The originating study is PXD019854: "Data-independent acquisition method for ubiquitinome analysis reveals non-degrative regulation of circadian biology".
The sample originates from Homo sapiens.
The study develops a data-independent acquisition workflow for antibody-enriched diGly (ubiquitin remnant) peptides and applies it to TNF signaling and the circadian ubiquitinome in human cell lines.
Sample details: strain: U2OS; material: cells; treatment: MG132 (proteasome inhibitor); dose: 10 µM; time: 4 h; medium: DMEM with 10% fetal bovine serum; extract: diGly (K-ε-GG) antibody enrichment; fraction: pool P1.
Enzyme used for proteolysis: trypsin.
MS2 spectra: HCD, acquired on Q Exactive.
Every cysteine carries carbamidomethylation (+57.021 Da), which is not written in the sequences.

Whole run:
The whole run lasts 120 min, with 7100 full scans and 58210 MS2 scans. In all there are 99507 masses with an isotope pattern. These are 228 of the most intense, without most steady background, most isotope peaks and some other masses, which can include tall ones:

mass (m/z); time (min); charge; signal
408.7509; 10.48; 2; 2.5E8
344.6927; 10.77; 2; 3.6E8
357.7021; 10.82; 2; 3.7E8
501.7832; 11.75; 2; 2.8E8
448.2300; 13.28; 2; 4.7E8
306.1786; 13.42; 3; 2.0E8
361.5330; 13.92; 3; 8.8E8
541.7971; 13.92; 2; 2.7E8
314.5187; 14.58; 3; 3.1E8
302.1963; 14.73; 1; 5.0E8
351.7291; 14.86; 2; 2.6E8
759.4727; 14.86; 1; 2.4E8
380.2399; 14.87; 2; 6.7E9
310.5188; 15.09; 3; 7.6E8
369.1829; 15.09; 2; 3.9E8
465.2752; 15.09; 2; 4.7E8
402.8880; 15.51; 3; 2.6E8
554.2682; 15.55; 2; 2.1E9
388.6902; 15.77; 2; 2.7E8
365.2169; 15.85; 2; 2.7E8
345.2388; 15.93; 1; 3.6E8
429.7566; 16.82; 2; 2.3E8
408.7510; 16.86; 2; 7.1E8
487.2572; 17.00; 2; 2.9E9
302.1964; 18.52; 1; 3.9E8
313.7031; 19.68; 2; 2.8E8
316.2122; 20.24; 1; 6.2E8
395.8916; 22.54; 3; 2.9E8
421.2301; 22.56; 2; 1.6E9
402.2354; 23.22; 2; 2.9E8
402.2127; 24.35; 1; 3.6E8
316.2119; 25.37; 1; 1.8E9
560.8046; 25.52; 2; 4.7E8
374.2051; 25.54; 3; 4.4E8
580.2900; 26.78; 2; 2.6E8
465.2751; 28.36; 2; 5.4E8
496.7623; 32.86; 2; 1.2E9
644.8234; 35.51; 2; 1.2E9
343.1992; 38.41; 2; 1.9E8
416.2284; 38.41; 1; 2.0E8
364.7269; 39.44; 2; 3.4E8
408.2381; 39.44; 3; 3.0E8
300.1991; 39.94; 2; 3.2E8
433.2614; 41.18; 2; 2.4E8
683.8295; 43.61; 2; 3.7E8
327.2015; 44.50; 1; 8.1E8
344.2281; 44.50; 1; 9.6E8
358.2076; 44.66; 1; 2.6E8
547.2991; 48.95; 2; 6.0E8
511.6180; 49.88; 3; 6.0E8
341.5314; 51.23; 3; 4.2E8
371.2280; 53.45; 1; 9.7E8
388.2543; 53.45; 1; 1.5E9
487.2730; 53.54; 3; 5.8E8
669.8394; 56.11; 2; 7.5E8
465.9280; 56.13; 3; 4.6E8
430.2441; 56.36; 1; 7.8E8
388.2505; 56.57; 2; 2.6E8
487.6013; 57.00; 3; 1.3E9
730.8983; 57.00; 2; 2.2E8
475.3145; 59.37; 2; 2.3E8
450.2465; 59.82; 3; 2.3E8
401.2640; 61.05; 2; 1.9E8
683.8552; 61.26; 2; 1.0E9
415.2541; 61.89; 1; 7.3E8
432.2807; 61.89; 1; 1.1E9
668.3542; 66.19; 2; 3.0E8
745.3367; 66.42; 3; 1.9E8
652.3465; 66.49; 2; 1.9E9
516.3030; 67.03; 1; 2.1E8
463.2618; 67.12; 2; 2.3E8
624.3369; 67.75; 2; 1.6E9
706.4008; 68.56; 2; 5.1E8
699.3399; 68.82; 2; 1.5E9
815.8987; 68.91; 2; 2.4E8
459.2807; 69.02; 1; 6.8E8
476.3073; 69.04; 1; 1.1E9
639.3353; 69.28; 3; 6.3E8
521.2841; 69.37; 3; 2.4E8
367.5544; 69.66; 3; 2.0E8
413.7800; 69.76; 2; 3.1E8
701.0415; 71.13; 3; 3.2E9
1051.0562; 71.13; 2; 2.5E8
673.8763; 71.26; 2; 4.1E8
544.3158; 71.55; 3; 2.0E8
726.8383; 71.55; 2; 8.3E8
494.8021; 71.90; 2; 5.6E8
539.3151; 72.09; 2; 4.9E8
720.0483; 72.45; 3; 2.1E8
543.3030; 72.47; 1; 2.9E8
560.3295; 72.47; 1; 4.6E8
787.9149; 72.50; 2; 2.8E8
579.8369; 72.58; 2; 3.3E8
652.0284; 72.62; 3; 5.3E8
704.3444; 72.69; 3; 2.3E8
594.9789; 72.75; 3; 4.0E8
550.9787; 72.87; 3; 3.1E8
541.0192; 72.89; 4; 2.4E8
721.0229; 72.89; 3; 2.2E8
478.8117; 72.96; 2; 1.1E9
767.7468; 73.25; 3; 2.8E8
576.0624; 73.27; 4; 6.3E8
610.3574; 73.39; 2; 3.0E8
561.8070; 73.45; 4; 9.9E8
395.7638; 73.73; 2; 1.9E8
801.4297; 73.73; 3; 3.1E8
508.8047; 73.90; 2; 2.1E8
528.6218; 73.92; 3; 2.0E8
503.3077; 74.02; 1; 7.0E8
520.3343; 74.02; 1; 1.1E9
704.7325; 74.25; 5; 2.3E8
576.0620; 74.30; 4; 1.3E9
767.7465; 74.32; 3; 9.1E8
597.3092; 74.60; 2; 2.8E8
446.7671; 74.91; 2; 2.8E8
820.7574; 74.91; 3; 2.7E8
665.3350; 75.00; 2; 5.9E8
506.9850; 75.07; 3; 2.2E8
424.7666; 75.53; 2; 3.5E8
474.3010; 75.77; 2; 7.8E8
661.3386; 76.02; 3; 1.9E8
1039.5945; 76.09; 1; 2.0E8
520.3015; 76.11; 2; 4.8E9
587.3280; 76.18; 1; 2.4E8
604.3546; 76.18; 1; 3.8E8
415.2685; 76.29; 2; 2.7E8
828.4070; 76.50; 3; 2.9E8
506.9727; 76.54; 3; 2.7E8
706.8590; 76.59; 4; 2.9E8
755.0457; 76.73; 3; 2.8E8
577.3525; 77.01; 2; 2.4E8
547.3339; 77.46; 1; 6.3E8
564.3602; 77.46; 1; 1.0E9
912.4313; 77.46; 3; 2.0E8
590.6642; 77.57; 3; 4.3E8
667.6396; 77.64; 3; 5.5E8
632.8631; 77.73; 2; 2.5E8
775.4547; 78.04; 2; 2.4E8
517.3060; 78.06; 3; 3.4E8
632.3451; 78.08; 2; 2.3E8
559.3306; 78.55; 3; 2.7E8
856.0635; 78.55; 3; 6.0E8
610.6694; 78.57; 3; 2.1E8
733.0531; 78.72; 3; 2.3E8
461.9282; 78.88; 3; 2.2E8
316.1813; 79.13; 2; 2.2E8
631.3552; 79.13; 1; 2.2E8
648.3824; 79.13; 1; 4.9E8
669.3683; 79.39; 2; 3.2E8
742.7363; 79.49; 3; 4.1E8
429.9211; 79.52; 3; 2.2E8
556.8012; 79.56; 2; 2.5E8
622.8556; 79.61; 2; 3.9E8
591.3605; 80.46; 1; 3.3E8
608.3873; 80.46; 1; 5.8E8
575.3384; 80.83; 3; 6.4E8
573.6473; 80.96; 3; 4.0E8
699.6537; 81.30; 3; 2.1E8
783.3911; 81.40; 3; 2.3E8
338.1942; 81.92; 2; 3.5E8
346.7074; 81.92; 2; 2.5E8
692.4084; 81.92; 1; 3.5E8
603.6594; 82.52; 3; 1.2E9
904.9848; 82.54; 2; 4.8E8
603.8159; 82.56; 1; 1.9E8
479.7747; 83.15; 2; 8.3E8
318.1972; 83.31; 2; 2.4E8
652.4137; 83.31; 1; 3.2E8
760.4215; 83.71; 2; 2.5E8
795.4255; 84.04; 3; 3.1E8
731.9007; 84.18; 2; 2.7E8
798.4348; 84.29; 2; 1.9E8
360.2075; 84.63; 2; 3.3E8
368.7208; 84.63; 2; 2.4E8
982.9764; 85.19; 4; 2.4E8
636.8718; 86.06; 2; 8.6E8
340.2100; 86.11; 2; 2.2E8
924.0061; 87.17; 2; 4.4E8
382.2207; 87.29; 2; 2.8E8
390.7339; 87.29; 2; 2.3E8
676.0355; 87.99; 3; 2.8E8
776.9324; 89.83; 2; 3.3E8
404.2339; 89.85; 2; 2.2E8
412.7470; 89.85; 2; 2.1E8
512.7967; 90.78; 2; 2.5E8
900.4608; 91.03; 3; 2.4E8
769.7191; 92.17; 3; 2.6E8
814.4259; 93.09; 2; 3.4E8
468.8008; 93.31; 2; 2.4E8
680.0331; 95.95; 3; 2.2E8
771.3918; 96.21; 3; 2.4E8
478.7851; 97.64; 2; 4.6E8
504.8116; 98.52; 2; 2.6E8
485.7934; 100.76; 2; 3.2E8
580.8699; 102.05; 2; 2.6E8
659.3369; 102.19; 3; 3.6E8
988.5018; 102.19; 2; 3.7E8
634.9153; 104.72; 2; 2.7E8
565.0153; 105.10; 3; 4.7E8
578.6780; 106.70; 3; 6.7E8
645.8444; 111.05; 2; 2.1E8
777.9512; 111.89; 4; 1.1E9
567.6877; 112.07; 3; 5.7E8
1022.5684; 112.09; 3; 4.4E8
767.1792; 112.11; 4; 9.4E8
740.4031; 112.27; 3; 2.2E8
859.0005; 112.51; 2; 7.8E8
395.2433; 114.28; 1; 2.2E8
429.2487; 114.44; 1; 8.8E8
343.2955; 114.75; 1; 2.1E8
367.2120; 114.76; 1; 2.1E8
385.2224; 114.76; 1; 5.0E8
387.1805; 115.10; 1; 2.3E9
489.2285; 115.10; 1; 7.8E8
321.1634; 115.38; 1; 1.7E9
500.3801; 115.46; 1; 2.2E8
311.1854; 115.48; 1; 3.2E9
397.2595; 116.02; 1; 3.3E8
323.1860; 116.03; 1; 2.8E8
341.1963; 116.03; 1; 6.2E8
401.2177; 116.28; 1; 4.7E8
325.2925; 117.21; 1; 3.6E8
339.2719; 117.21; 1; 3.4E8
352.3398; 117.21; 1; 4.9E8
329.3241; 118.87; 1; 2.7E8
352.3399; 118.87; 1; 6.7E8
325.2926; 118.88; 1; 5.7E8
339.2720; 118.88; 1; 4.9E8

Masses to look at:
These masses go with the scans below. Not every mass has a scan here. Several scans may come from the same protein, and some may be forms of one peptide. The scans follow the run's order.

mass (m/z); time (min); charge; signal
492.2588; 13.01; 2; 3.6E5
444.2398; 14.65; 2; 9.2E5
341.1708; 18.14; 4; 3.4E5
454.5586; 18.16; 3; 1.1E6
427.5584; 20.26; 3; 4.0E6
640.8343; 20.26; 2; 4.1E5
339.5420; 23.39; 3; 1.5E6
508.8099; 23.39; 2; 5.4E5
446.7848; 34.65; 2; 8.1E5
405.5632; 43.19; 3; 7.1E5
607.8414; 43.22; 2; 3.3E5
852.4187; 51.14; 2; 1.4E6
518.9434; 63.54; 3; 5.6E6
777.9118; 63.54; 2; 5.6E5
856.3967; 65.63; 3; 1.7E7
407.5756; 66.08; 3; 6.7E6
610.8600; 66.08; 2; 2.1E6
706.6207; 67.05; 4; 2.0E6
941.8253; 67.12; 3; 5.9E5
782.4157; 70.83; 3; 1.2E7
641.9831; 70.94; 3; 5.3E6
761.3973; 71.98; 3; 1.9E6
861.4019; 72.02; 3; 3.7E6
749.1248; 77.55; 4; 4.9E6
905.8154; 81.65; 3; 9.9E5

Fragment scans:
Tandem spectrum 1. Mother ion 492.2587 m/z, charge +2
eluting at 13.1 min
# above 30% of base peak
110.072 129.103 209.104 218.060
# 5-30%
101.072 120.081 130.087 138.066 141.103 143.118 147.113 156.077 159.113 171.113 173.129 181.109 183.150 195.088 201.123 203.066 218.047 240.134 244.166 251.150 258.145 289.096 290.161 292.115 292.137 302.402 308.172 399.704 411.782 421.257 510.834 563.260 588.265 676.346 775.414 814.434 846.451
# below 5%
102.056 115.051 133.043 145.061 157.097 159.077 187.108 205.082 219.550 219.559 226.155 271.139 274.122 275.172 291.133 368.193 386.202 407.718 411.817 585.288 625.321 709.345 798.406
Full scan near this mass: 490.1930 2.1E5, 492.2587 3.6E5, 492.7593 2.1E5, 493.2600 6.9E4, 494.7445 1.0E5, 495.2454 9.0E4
Proposed sequence: HAVLCQQK, probability 99%
Ions assigned: y1 147.113, y2 275.172, y4 563.260, y5 676.346, y6 775.414, y7 846.451, b2 209.104, b3 308.172, b4 421.257, b6 709.345, y1-H2O 129.103, y1-NH3 130.087, y2-NH3 258.145, y3-NH3 386.202, b3-H2O 290.161, a2 181.109, internal AV-CO 143.118, internal AV 171.113, internal LC 274.122, internal CQ 289.096, immonium Q 101.072, immonium H 110.072, immonium C(cam) 133.043

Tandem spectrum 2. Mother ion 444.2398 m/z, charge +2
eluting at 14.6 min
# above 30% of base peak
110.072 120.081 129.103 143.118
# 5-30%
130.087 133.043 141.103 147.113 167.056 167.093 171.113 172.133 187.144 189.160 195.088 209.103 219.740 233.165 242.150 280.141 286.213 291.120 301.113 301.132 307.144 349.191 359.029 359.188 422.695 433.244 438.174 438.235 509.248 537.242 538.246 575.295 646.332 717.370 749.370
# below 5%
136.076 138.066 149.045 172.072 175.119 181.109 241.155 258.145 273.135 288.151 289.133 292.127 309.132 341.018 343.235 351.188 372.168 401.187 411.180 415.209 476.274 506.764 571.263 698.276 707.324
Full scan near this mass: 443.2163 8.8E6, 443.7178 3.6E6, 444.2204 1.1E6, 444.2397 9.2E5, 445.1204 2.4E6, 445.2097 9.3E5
Proposed sequence: GLAAHYQK, probability 98%
Ions assigned: y1 147.113, y3 438.235, y4 575.295, y4^2+ 288.151, y5 646.332, y6 717.370, y6^2+ 359.188, b2 171.113, b3 242.150, y1-H2O 129.103, y1-NH3 130.087, y2-NH3 258.145, a2 143.118, internal AAH 280.141, internal AHY 372.168, immonium H 110.072, immonium Y 136.076

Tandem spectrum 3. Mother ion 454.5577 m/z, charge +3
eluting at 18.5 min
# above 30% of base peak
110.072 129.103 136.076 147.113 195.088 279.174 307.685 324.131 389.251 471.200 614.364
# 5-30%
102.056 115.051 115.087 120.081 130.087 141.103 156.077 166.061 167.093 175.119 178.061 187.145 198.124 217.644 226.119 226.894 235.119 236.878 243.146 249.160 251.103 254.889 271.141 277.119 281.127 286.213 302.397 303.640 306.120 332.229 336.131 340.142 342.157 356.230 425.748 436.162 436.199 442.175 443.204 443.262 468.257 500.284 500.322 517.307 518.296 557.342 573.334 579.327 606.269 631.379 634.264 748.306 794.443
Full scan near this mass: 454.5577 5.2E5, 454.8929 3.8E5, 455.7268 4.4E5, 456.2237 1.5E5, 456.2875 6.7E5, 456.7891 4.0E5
Proposed sequence: GHEFYNPQK[+114.0429]K, probability 99%
Ions assigned: y1 147.113, y2 389.251, y3 517.307, y4 614.364, y4^2+ 307.685, b2 195.088, b3 324.131, b4 471.200, b5 634.264, b6 748.306, y1-H2O 129.103, y1-NH3 130.087, y3-NH3 500.284, b3-H2O 306.120, a2 167.093, a4 443.204, a5 606.269, internal PQ-CO 198.124, internal PQ 226.119, internal EF 277.119, internal PQK[+114.0429] 468.257, immonium E 102.056, immonium H 110.072, immonium F 120.081, immonium Y 136.076

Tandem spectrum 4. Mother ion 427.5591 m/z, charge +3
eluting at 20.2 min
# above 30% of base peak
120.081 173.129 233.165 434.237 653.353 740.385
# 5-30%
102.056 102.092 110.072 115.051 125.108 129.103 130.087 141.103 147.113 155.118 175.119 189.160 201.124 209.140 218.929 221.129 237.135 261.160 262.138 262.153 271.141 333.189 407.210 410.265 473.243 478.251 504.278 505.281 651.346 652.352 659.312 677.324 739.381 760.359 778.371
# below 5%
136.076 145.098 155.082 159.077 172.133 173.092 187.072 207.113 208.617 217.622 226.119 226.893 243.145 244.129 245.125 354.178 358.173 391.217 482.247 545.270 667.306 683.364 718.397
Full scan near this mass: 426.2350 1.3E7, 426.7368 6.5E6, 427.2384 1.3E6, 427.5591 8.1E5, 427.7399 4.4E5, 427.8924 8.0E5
Proposed sequence: FLK[+114.0429]TGGETASR, probability 99%
Ions assigned: y1 175.119, y2 262.153, y3 333.189, y4 434.237, y4^2+ 217.622, y7 677.324, y8 778.371, b2 261.160, b6 718.397, y2-NH3 245.125, y4-H2O^2+ 208.617, y5-H2O 545.270, y7-H2O 659.312, y8-H2O 760.359, a2 233.165, immonium E 102.056, immonium F 120.081

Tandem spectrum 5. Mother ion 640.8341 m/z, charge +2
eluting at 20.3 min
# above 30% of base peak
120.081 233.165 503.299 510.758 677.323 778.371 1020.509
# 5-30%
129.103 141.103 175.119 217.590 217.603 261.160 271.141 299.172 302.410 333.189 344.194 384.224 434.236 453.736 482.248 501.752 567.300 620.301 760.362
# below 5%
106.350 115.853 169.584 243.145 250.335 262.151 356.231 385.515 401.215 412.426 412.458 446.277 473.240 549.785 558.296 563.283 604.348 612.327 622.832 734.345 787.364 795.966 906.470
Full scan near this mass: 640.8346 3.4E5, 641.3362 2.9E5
The same neutral mass as scan 4, at another charge and at about the same time. Recurring here: that scan's b2, y1, y2, y3, y4, y7 and y8.
Proposed sequence: FLK[+114.0429]TGGETASR, probability 99%
Ions assigned: y1 175.119, y2 262.151, y3 333.189, y4 434.236, y5 563.283, y6 620.301, y7 677.323, y8 778.371, y9 1020.509, y9^2+ 510.758, y10^2+ 567.300, b2 261.160, b3 503.299, b4 604.348, y8-H2O 760.362, y10-H2O^2+ 558.296, b9-NH3^2+ 501.752, a2 233.165, internal K[+114.0429]T 344.194, internal LK[+114.0429] 356.231, internal K[+114.0429]TG 401.215, immonium F 120.081

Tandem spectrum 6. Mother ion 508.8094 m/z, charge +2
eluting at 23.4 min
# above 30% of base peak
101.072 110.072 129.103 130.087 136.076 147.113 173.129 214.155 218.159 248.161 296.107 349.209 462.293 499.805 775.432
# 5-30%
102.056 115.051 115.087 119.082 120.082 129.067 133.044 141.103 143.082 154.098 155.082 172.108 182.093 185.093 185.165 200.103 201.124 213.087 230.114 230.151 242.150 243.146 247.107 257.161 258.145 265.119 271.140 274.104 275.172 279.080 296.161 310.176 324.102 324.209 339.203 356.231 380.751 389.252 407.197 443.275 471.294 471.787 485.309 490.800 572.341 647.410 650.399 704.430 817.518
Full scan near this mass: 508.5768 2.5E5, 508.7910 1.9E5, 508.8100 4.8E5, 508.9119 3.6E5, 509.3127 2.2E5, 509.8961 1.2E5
Proposed sequence: QALK[+114.0429]LTTK, probability 99%
Ions assigned: y1 147.113, y2 248.161, y3 349.209, y4 462.293, y5 704.430, y6 817.518, b2 200.103, y1-H2O 129.103, y1-NH3 130.087, y2-H2O 230.151, b2-H2O 182.093, b3-NH3 296.161, b5-H2O 650.399, a1 101.072, a2 172.108, parent-H2O^2+ 499.805

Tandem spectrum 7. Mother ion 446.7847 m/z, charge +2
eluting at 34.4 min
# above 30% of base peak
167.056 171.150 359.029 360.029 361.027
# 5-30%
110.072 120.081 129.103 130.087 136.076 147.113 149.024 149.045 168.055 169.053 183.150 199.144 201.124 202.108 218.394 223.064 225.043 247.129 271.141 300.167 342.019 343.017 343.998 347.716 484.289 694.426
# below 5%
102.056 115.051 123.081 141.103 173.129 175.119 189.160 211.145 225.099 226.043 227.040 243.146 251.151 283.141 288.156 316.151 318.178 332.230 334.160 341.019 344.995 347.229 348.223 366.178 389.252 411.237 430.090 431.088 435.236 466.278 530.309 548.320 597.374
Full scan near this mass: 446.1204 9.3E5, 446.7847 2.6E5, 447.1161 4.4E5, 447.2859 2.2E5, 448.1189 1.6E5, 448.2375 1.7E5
Proposed sequence: VVPLHSLK, probability 85%
Ions assigned: y1 147.113, y3 347.229, y4 484.289, y5 597.374, y6 694.426, y6^2+ 347.716, b2 199.144, y1-H2O 129.103, y1-NH3 130.087, y4-H2O 466.278, a2 171.150, internal PLHS 435.236, internal PLHSL 548.320, immonium H 110.072

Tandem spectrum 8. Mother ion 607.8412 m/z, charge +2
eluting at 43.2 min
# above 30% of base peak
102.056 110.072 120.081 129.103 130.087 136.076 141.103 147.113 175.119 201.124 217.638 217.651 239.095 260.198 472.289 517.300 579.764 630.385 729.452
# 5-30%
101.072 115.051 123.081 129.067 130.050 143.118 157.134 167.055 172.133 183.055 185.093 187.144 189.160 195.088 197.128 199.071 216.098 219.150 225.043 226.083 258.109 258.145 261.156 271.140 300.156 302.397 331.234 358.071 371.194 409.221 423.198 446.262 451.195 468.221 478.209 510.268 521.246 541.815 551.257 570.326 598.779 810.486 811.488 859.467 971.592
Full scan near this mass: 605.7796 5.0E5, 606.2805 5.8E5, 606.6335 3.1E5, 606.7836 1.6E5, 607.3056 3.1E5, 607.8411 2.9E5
Proposed sequence: ENK[+114.0429]VLADALK, probability 99%
Ions assigned: y1 147.113, y2 260.198, y3 331.234, y4 446.262, y5 517.300, y6 630.385, y7 729.452, y8 971.592, y1-H2O 129.103, y1-NH3 130.087, b2-H2O 226.083, b3-H2O 468.221, a1 102.056, a2 216.098, internal ADA 258.109, internal LAD 300.156, internal LADA 371.194

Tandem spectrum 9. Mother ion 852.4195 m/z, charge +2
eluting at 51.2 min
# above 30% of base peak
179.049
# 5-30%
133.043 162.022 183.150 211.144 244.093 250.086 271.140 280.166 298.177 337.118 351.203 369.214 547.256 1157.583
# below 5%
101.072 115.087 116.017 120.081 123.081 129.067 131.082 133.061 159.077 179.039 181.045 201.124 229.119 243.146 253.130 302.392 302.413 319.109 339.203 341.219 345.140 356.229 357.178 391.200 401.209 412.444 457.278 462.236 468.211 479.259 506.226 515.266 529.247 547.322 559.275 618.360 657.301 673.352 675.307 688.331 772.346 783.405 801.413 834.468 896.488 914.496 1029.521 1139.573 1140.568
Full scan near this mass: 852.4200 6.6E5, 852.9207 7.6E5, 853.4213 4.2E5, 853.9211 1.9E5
Proposed sequence: LK[+114.0429]TSEQLDQPISAC, probability 99%
Ions assigned: y1 179.049, y2 250.086, y3 337.118, y5 547.256, b2 356.229, b3 457.278, b5 673.352, b6 801.413, b7 914.496, b8 1029.521, b8^2+ 515.266, b9 1157.583, y3-H2O 319.109, y5-H2O 529.247, y6-H2O 657.301, b2-NH3 339.203, b6-H2O 783.405, b7-H2O 896.488, b9-H2O 1139.573, internal SA-CO 131.082, internal SA 159.077, internal PI-CO 183.150, internal IS 201.124, internal PI 211.144, internal LD 229.119, internal DQ 244.093, internal PIS-H2O 280.166, internal PIS 298.177, internal SEQ 345.140, internal QLD 357.178, internal PISA 369.214, immonium Q 101.072, immonium C(cam) 133.043, b9-H2O isotope 1140.568

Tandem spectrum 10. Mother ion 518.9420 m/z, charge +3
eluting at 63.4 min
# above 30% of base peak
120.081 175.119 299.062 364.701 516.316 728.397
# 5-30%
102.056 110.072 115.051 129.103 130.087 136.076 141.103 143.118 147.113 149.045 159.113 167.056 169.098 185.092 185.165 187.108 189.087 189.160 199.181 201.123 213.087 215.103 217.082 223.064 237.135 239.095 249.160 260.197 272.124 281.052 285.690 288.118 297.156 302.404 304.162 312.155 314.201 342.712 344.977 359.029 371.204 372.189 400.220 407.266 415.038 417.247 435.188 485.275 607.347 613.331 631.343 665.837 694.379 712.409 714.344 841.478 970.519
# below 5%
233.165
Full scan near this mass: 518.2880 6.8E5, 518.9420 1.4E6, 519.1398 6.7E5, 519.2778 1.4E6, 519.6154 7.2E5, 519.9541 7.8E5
Proposed sequence: VDGAK[+114.0429]ELPDVLER, probability 99%
Ions assigned: y1 175.119, y2 304.162, y3 417.247, y4 516.316, y5 631.343, y6 728.397, y6^2+ 364.701, y7 841.478, y8 970.519, b2 215.103, b3 272.124, b6 714.344, y3-NH3 400.220, y5-H2O 613.331, a2 187.108, internal PDV 312.155, internal GAK[+114.0429] 371.204, internal K[+114.0429]EL 485.275, immonium E 102.056

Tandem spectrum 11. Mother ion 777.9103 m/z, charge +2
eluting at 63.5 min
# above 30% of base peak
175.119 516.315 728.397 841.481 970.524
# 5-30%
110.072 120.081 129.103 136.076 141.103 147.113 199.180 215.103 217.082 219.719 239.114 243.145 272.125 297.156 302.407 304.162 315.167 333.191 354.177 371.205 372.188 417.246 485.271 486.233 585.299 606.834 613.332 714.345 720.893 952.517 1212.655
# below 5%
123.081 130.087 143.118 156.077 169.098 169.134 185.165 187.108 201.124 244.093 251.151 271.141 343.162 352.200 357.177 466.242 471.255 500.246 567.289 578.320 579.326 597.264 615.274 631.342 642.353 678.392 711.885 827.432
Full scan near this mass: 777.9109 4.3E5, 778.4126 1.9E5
Same neutral mass as scan 10, in a different charge state and at about the same time. The peaks in common include scan 10's y1, y2, y3, y4, y5, y6, y7 and y8.
Proposed sequence: VDGAK[+114.0429]ELPDVLER, probability 99%
Ions assigned: y1 175.119, y2 304.162, y3 417.246, y4 516.315, y5 631.342, y6 728.397, y7 841.481, y8 970.524, y9 1212.655, y9^2+ 606.834, y10^2+ 642.353, b2 215.103, b3 272.125, b4 343.162, b5 585.299, b6 714.345, b7 827.432, y5-H2O 613.332, y8-H2O 952.517, b5-H2O 567.289, a2 187.108, a4 315.167, internal DGA 244.093, internal K[+114.0429]E-H2O 354.177, internal GAK[+114.0429] 371.205, internal K[+114.0429]E 372.188, internal K[+114.0429]EL 485.271, internal DGAK[+114.0429] 486.233, internal GAK[+114.0429]E 500.246

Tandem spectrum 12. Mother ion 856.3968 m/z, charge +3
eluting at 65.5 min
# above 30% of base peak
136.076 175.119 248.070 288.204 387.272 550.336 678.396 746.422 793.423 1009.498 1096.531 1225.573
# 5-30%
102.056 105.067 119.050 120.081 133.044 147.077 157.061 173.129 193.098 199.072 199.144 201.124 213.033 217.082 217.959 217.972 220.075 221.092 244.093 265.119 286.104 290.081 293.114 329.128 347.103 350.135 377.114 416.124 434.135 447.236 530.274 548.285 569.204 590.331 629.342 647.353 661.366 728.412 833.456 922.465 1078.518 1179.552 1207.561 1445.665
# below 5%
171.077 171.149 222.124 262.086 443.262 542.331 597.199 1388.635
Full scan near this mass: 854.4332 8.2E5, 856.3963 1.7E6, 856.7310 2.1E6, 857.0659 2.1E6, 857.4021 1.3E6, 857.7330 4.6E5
Proposed sequence: FGK[+114.0429]TVVSCEGYESSEDQYVLR, probability 99%
Ions assigned: y1 175.119, y2 288.204, y3 387.272, y4 550.336, y5 678.396, y6 793.423, y7 922.465, y8 1009.498, y9 1096.531, y10 1225.573, y11 1388.635, y12 1445.665, b3 447.236, b4 548.285, b5 647.353, b6 746.422, b7 833.456, b10 1179.552, y5-NH3 661.366, y9-H2O 1078.518, y10-H2O 1207.561, b4-H2O 530.274, b5-H2O 629.342, b6-H2O 728.412, internal VV-CO 171.149, internal TV-CO 173.129, internal GY-CO 193.098, internal ES-H2O 199.072, internal VV 199.144, internal TV 201.124, internal ES 217.082, internal SC-CO 220.075, internal GY 221.092, internal DQ 244.093, internal SC 248.070, internal CE-CO 262.086, internal YE-CO 265.119, internal CE 290.081, internal YE 293.114, internal CEG 347.103, internal EGY 350.135, internal SCE 377.114, internal SCEG 434.135, internal K[+114.0429]TV 443.262, internal K[+114.0429]TVV 542.331, immonium E 102.056, immonium F 120.081, immonium C(cam) 133.044, immonium Y 136.076

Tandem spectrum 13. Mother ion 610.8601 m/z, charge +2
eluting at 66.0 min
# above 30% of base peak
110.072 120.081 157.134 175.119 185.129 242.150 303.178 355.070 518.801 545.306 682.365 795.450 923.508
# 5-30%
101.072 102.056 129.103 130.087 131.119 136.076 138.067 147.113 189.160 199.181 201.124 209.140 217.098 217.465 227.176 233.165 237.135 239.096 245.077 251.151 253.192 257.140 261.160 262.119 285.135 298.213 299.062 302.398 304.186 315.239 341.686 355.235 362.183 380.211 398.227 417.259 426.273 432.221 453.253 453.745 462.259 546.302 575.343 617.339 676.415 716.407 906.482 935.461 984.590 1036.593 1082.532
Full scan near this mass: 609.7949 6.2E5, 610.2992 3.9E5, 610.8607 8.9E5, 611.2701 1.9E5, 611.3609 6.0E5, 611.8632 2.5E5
Proposed sequence: ALLQLHLEQR, probability 99%
Ions assigned: y1 175.119, y2 303.178, y3 432.221, y4 545.306, y5 682.365, y5^2+ 341.686, y6 795.450, y6^2+ 398.227, y7 923.508, y7^2+ 462.259, y8 1036.593, y8^2+ 518.801, y9^2+ 575.343, b2 185.129, b3 298.213, b4 426.273, b6 676.415, y7-NH3 906.482, y7-H2O^2+ 453.253, y7-NH3^2+ 453.745, a2 157.134, internal LL-CO 199.181, internal LL 227.176, internal LQ 242.150, internal LH 251.151, internal LLQ 355.235, immonium Q 101.072, immonium E 102.056, immonium H 110.072

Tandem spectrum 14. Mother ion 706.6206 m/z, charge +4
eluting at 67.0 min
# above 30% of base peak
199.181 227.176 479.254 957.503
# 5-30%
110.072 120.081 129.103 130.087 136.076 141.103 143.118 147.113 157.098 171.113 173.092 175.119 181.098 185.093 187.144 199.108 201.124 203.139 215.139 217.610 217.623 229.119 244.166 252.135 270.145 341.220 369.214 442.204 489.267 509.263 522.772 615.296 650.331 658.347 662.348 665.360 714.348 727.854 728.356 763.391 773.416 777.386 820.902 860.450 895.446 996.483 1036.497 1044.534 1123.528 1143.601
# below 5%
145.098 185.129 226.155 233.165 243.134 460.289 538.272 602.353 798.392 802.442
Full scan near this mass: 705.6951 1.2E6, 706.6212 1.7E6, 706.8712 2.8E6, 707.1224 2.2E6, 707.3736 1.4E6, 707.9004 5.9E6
Proposed sequence: IIPTAVTM[+15.9949]EHISEK[+114.0429]VSPSGNISSAPK, probability 90%
Ions assigned: y1 147.113, y2 244.166, y5 489.267, y6 602.353, y8 773.416, y9 860.450, y10 957.503, y10^2+ 479.254, y11 1044.534, y11^2+ 522.772, y12 1143.601, b2 227.176, y1-H2O 129.103, y1-NH3 130.087, y2-H2O 226.155, a2 199.181, internal AV-CO 143.118, internal TA-CO 145.098, internal SP-CO 157.098, internal AV 171.113, internal TA 173.092, internal PT-H2O 181.098, internal SP 185.093, internal PT 199.108, internal VT 201.124, internal PTA-H2O 252.135, internal PTA 270.145, internal PTAV 369.214, immonium H 110.072

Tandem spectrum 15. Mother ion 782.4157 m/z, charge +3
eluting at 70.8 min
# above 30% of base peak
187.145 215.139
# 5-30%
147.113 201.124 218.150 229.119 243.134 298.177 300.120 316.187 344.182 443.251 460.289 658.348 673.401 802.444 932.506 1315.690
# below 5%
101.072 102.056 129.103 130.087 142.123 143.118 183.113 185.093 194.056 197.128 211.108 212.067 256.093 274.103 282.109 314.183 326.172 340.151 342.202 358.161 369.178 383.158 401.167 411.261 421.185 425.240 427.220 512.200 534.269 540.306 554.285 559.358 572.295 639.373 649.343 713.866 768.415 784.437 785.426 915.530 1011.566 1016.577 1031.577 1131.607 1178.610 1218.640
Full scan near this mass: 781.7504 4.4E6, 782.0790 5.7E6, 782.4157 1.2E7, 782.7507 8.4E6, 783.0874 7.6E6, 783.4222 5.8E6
Proposed sequence: unassigned

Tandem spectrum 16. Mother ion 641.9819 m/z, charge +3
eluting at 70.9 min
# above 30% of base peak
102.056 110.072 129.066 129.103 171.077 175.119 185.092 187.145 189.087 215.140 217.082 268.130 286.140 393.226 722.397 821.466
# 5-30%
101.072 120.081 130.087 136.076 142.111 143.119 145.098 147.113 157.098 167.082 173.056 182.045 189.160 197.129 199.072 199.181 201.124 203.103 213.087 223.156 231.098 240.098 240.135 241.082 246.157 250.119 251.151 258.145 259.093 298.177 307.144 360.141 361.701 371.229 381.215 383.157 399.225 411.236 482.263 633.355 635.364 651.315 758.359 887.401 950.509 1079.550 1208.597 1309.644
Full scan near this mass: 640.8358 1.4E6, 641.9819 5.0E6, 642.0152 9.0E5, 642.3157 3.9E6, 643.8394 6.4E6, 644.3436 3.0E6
Proposed sequence: TDPSTLTEEEVSK[+114.0429]FAR, probability 99%
Ions assigned: y1 175.119, y2 246.157, y3 393.226, y4 635.364, y5 722.397, y5^2+ 361.701, y6 821.466, y6^2+ 411.236, y7 950.509, y8 1079.550, y9 1208.597, y10 1309.644, b2 217.082, b2-H2O 199.072, b4-H2O 383.157, a2 189.087, a3 286.140, internal TEE 360.141, internal PSTL 399.225, immonium E 102.056, immonium F 120.081

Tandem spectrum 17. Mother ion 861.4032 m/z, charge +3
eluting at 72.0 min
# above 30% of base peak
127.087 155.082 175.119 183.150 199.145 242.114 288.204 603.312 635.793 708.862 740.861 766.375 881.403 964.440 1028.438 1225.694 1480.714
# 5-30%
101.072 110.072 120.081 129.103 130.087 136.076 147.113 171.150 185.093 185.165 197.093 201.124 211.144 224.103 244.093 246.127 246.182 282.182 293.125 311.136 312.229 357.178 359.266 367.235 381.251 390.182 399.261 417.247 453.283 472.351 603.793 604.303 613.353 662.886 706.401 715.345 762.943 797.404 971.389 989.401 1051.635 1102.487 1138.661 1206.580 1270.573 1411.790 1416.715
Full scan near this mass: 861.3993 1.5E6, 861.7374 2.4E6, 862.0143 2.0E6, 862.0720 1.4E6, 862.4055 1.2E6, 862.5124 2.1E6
Proposed sequence: GPSSGSCIDQLPIK[+114.0429]M[+15.9949]DYGEELR, probability 99%
Ions assigned: y1 175.119, y2 288.204, y3 417.247, y5 603.312, y6 766.375, y7 881.403, y8 1028.438, y9 1270.573, y9^2+ 635.793, y11 1480.714, y11^2+ 740.861, y12^2+ 797.404, b2 155.082, b3 242.114, b10 989.401, b11 1102.487, y8-CH4SO 964.440, y9-CH4SO 1206.580, y9-CH4SO^2+ 603.793, y11-CH4SO 1416.715, y11-CH4SO^2+ 708.862, b3-H2O 224.103, b4-H2O 311.136, b10-H2O 971.389, a2 127.087, internal LP-CO 183.150, internal PS 185.093, internal LP 211.144, internal DQ 244.093, internal IDQ 357.178, internal K[+114.0429]M[+15.9949] 390.182, internal PIK[+114.0429] 453.283, internal PIK[+114.0429]M[+15.9949]D 715.345, immonium Q 101.072, immonium Y 136.076
Further peaks fit a co-eluting peptide: VVLSVSSGGQHTVLLVK (2+, m/z 862.01): y1 147.113, b2 199.145, y2 246.182, b3 312.229, y3 359.266, b4 399.261, y4 472.351, y10 1051.635, y11 1138.661, y12 1225.694, y14 1411.790

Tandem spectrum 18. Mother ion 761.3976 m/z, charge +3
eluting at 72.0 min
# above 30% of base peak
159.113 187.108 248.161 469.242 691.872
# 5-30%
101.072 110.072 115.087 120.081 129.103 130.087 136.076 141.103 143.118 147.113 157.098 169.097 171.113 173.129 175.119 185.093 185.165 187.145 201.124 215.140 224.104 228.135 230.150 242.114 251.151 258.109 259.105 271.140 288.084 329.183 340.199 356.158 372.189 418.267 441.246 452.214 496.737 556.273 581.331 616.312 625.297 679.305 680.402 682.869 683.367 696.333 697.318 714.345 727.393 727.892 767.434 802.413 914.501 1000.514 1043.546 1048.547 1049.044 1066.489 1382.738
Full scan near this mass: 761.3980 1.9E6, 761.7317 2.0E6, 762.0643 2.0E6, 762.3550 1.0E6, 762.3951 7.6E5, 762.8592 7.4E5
Proposed sequence: VSPSGNISSAPK[+114.0429]EFSVYGITK, probability 99%
Ions assigned: y1 147.113, y2 248.161, y4 418.267, y5 581.331, y6 680.402, y7 767.434, y8 914.501, y9 1043.546, y11 1382.738, y11^2+ 691.872, y12^2+ 727.393, y19^2+ 1048.547, b2 187.108, y1-H2O 129.103, y1-NH3 130.087, y2-H2O 230.150, y4-NH3^2+ 201.124, y11-H2O^2+ 682.869, b2-H2O 169.097, a2 159.113, internal GI-CO 143.118, internal SP-CO 157.098, internal GI 171.113, internal SP 185.093, internal IT-CO 187.145, internal IT 215.140, internal PSG-H2O 224.104, internal NI 228.135, internal PSG 242.114, internal SGN 259.105, internal PK[+114.0429] 340.199, internal PSGN 356.158, internal K[+114.0429]E 372.189, internal PK[+114.0429]E 469.242, internal PSGNIS 556.273, internal PK[+114.0429]EF 616.312, internal PK[+114.0429]EFSV 802.413, immonium F 120.081, immonium Y 136.076, y11-H2O^2+ isotope 683.367, y12^2+ isotope 727.892, y19^2+ isotope 1049.044

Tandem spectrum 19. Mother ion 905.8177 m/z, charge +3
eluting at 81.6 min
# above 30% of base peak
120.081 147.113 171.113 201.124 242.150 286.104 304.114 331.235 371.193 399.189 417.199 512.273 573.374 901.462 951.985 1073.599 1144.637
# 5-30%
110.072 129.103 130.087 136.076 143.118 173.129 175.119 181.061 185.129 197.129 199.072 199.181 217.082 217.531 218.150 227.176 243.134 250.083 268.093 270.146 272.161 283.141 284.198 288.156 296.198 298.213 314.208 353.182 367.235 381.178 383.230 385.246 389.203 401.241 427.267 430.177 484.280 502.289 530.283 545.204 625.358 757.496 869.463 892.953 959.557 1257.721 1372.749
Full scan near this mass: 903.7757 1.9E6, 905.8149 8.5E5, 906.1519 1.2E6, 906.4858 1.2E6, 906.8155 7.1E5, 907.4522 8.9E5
Proposed sequence: ESSLILAVTPANM[+15.9949]DLANSDALK[+114.0429]LAK, probability 99%
Ions assigned: y1 147.113, y2 218.150, y3 331.235, y4 573.374, y6 757.496, y8 959.557, y9 1073.599, y10 1144.637, y11 1257.721, y12 1372.749, y16^2+ 901.462, y17^2+ 951.985, b2 217.082, b3 304.114, b4 417.199, b5 530.283, y1-H2O 129.103, y1-NH3 130.087, y2-NH3 201.124, y3-NH3 314.208, y16-CH4SO^2+ 869.463, y16-NH3^2+ 892.953, b2-H2O 199.072, b3-H2O 286.104, b4-H2O 399.189, b5-H2O 512.273, b6-H2O 625.358, a4 389.203, a5 502.289, internal AV-CO 143.118, internal AV 171.113, internal LA 185.129, internal LI-CO 199.181, internal LI 227.176, internal TPA 270.146, internal AVT 272.161, internal PAN 283.141, internal LAV 284.198, internal SSL 288.156, internal ILA 298.213, internal LAVT 385.246, internal SSLI 401.241, internal ALK[+114.0429] 427.267, internal PANM[+15.9949] 430.177, internal PANM[+15.9949]D 545.204

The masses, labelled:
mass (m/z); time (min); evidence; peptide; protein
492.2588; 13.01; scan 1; HAVLCQQK; TTC17
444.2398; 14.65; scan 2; GLAAHYQK; ZNF462
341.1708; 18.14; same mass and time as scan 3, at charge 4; GHEFYNPQK[+114.0429]K; RAE1
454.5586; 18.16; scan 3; GHEFYNPQK[+114.0429]K; RAE1
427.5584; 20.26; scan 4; FLK[+114.0429]TGGETASR; TTC12
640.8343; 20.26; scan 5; FLK[+114.0429]TGGETASR; TTC12
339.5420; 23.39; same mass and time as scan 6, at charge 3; QALK[+114.0429]LTTK; TTC17
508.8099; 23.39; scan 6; QALK[+114.0429]LTTK; TTC17
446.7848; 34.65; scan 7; VVPLHSLK; PREP
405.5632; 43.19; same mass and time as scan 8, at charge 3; ENK[+114.0429]VLADALK; TTC12
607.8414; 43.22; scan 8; ENK[+114.0429]VLADALK; TTC12
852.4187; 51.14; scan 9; LK[+114.0429]TSEQLDQPISAC; RAE1
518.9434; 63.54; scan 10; VDGAK[+114.0429]ELPDVLER; PREP
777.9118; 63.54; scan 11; VDGAK[+114.0429]ELPDVLER; PREP
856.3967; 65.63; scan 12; FGK[+114.0429]TVVSCEGYESSEDQYVLR; SARAF
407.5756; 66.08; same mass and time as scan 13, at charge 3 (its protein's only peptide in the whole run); ALLQLHLEQR; TUSC1 (rests on one peptide)
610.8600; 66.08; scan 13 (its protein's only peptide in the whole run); ALLQLHLEQR; TUSC1 (rests on one peptide)
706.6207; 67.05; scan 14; IIPTAVTM[+15.9949]EHISEK[+114.0429]VSPSGNISSAPK; SUN3
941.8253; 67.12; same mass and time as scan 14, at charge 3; IIPTAVTM[+15.9949]EHISEK[+114.0429]VSPSGNISSAPK; SUN3
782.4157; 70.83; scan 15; unassigned; -
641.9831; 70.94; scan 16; TDPSTLTEEEVSK[+114.0429]FAR; MTHFD1L
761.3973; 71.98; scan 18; VSPSGNISSAPK[+114.0429]EFSVYGITK; SUN3
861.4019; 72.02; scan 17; GPSSGSCIDQLPIK[+114.0429]M[+15.9949]DYGEELR; SYT11
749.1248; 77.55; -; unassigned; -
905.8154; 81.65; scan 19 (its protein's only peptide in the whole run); ESSLILAVTPANM[+15.9949]DLANSDALK[+114.0429]LAK; DNM2 (rests on one peptide)

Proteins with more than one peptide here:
- Scans 1 and 6: 2 peptides of Tetratricopeptide repeat protein 17 (TTC17, Q96AE7). These scans cover residues 336-343 and 714-721 of its 1141 residues.
- Scans 3 and 9: 2 peptides of mRNA export factor RAE1 (RAE1, P78406). These scans cover residues 308-321 and 341-350 of its 368 residues.
- Scans 4, 5 and 8: 2 peptides of Tetratricopeptide repeat protein 12 (TTC12, Q9H892). These scans cover residues 101-110 and 570-580 of its 705 residues.
- Scans 7, 10 and 11: 2 peptides of Prolyl endopeptidase (PREP, P48147). These scans cover residues 158-170 and 644-651 of its 710 residues.
- Scans 14 and 18: 2 peptides of SUN domain-containing protein 3 (SUN3, Q8TAQ9). These scans cover residues 257-291 of its 357 residues.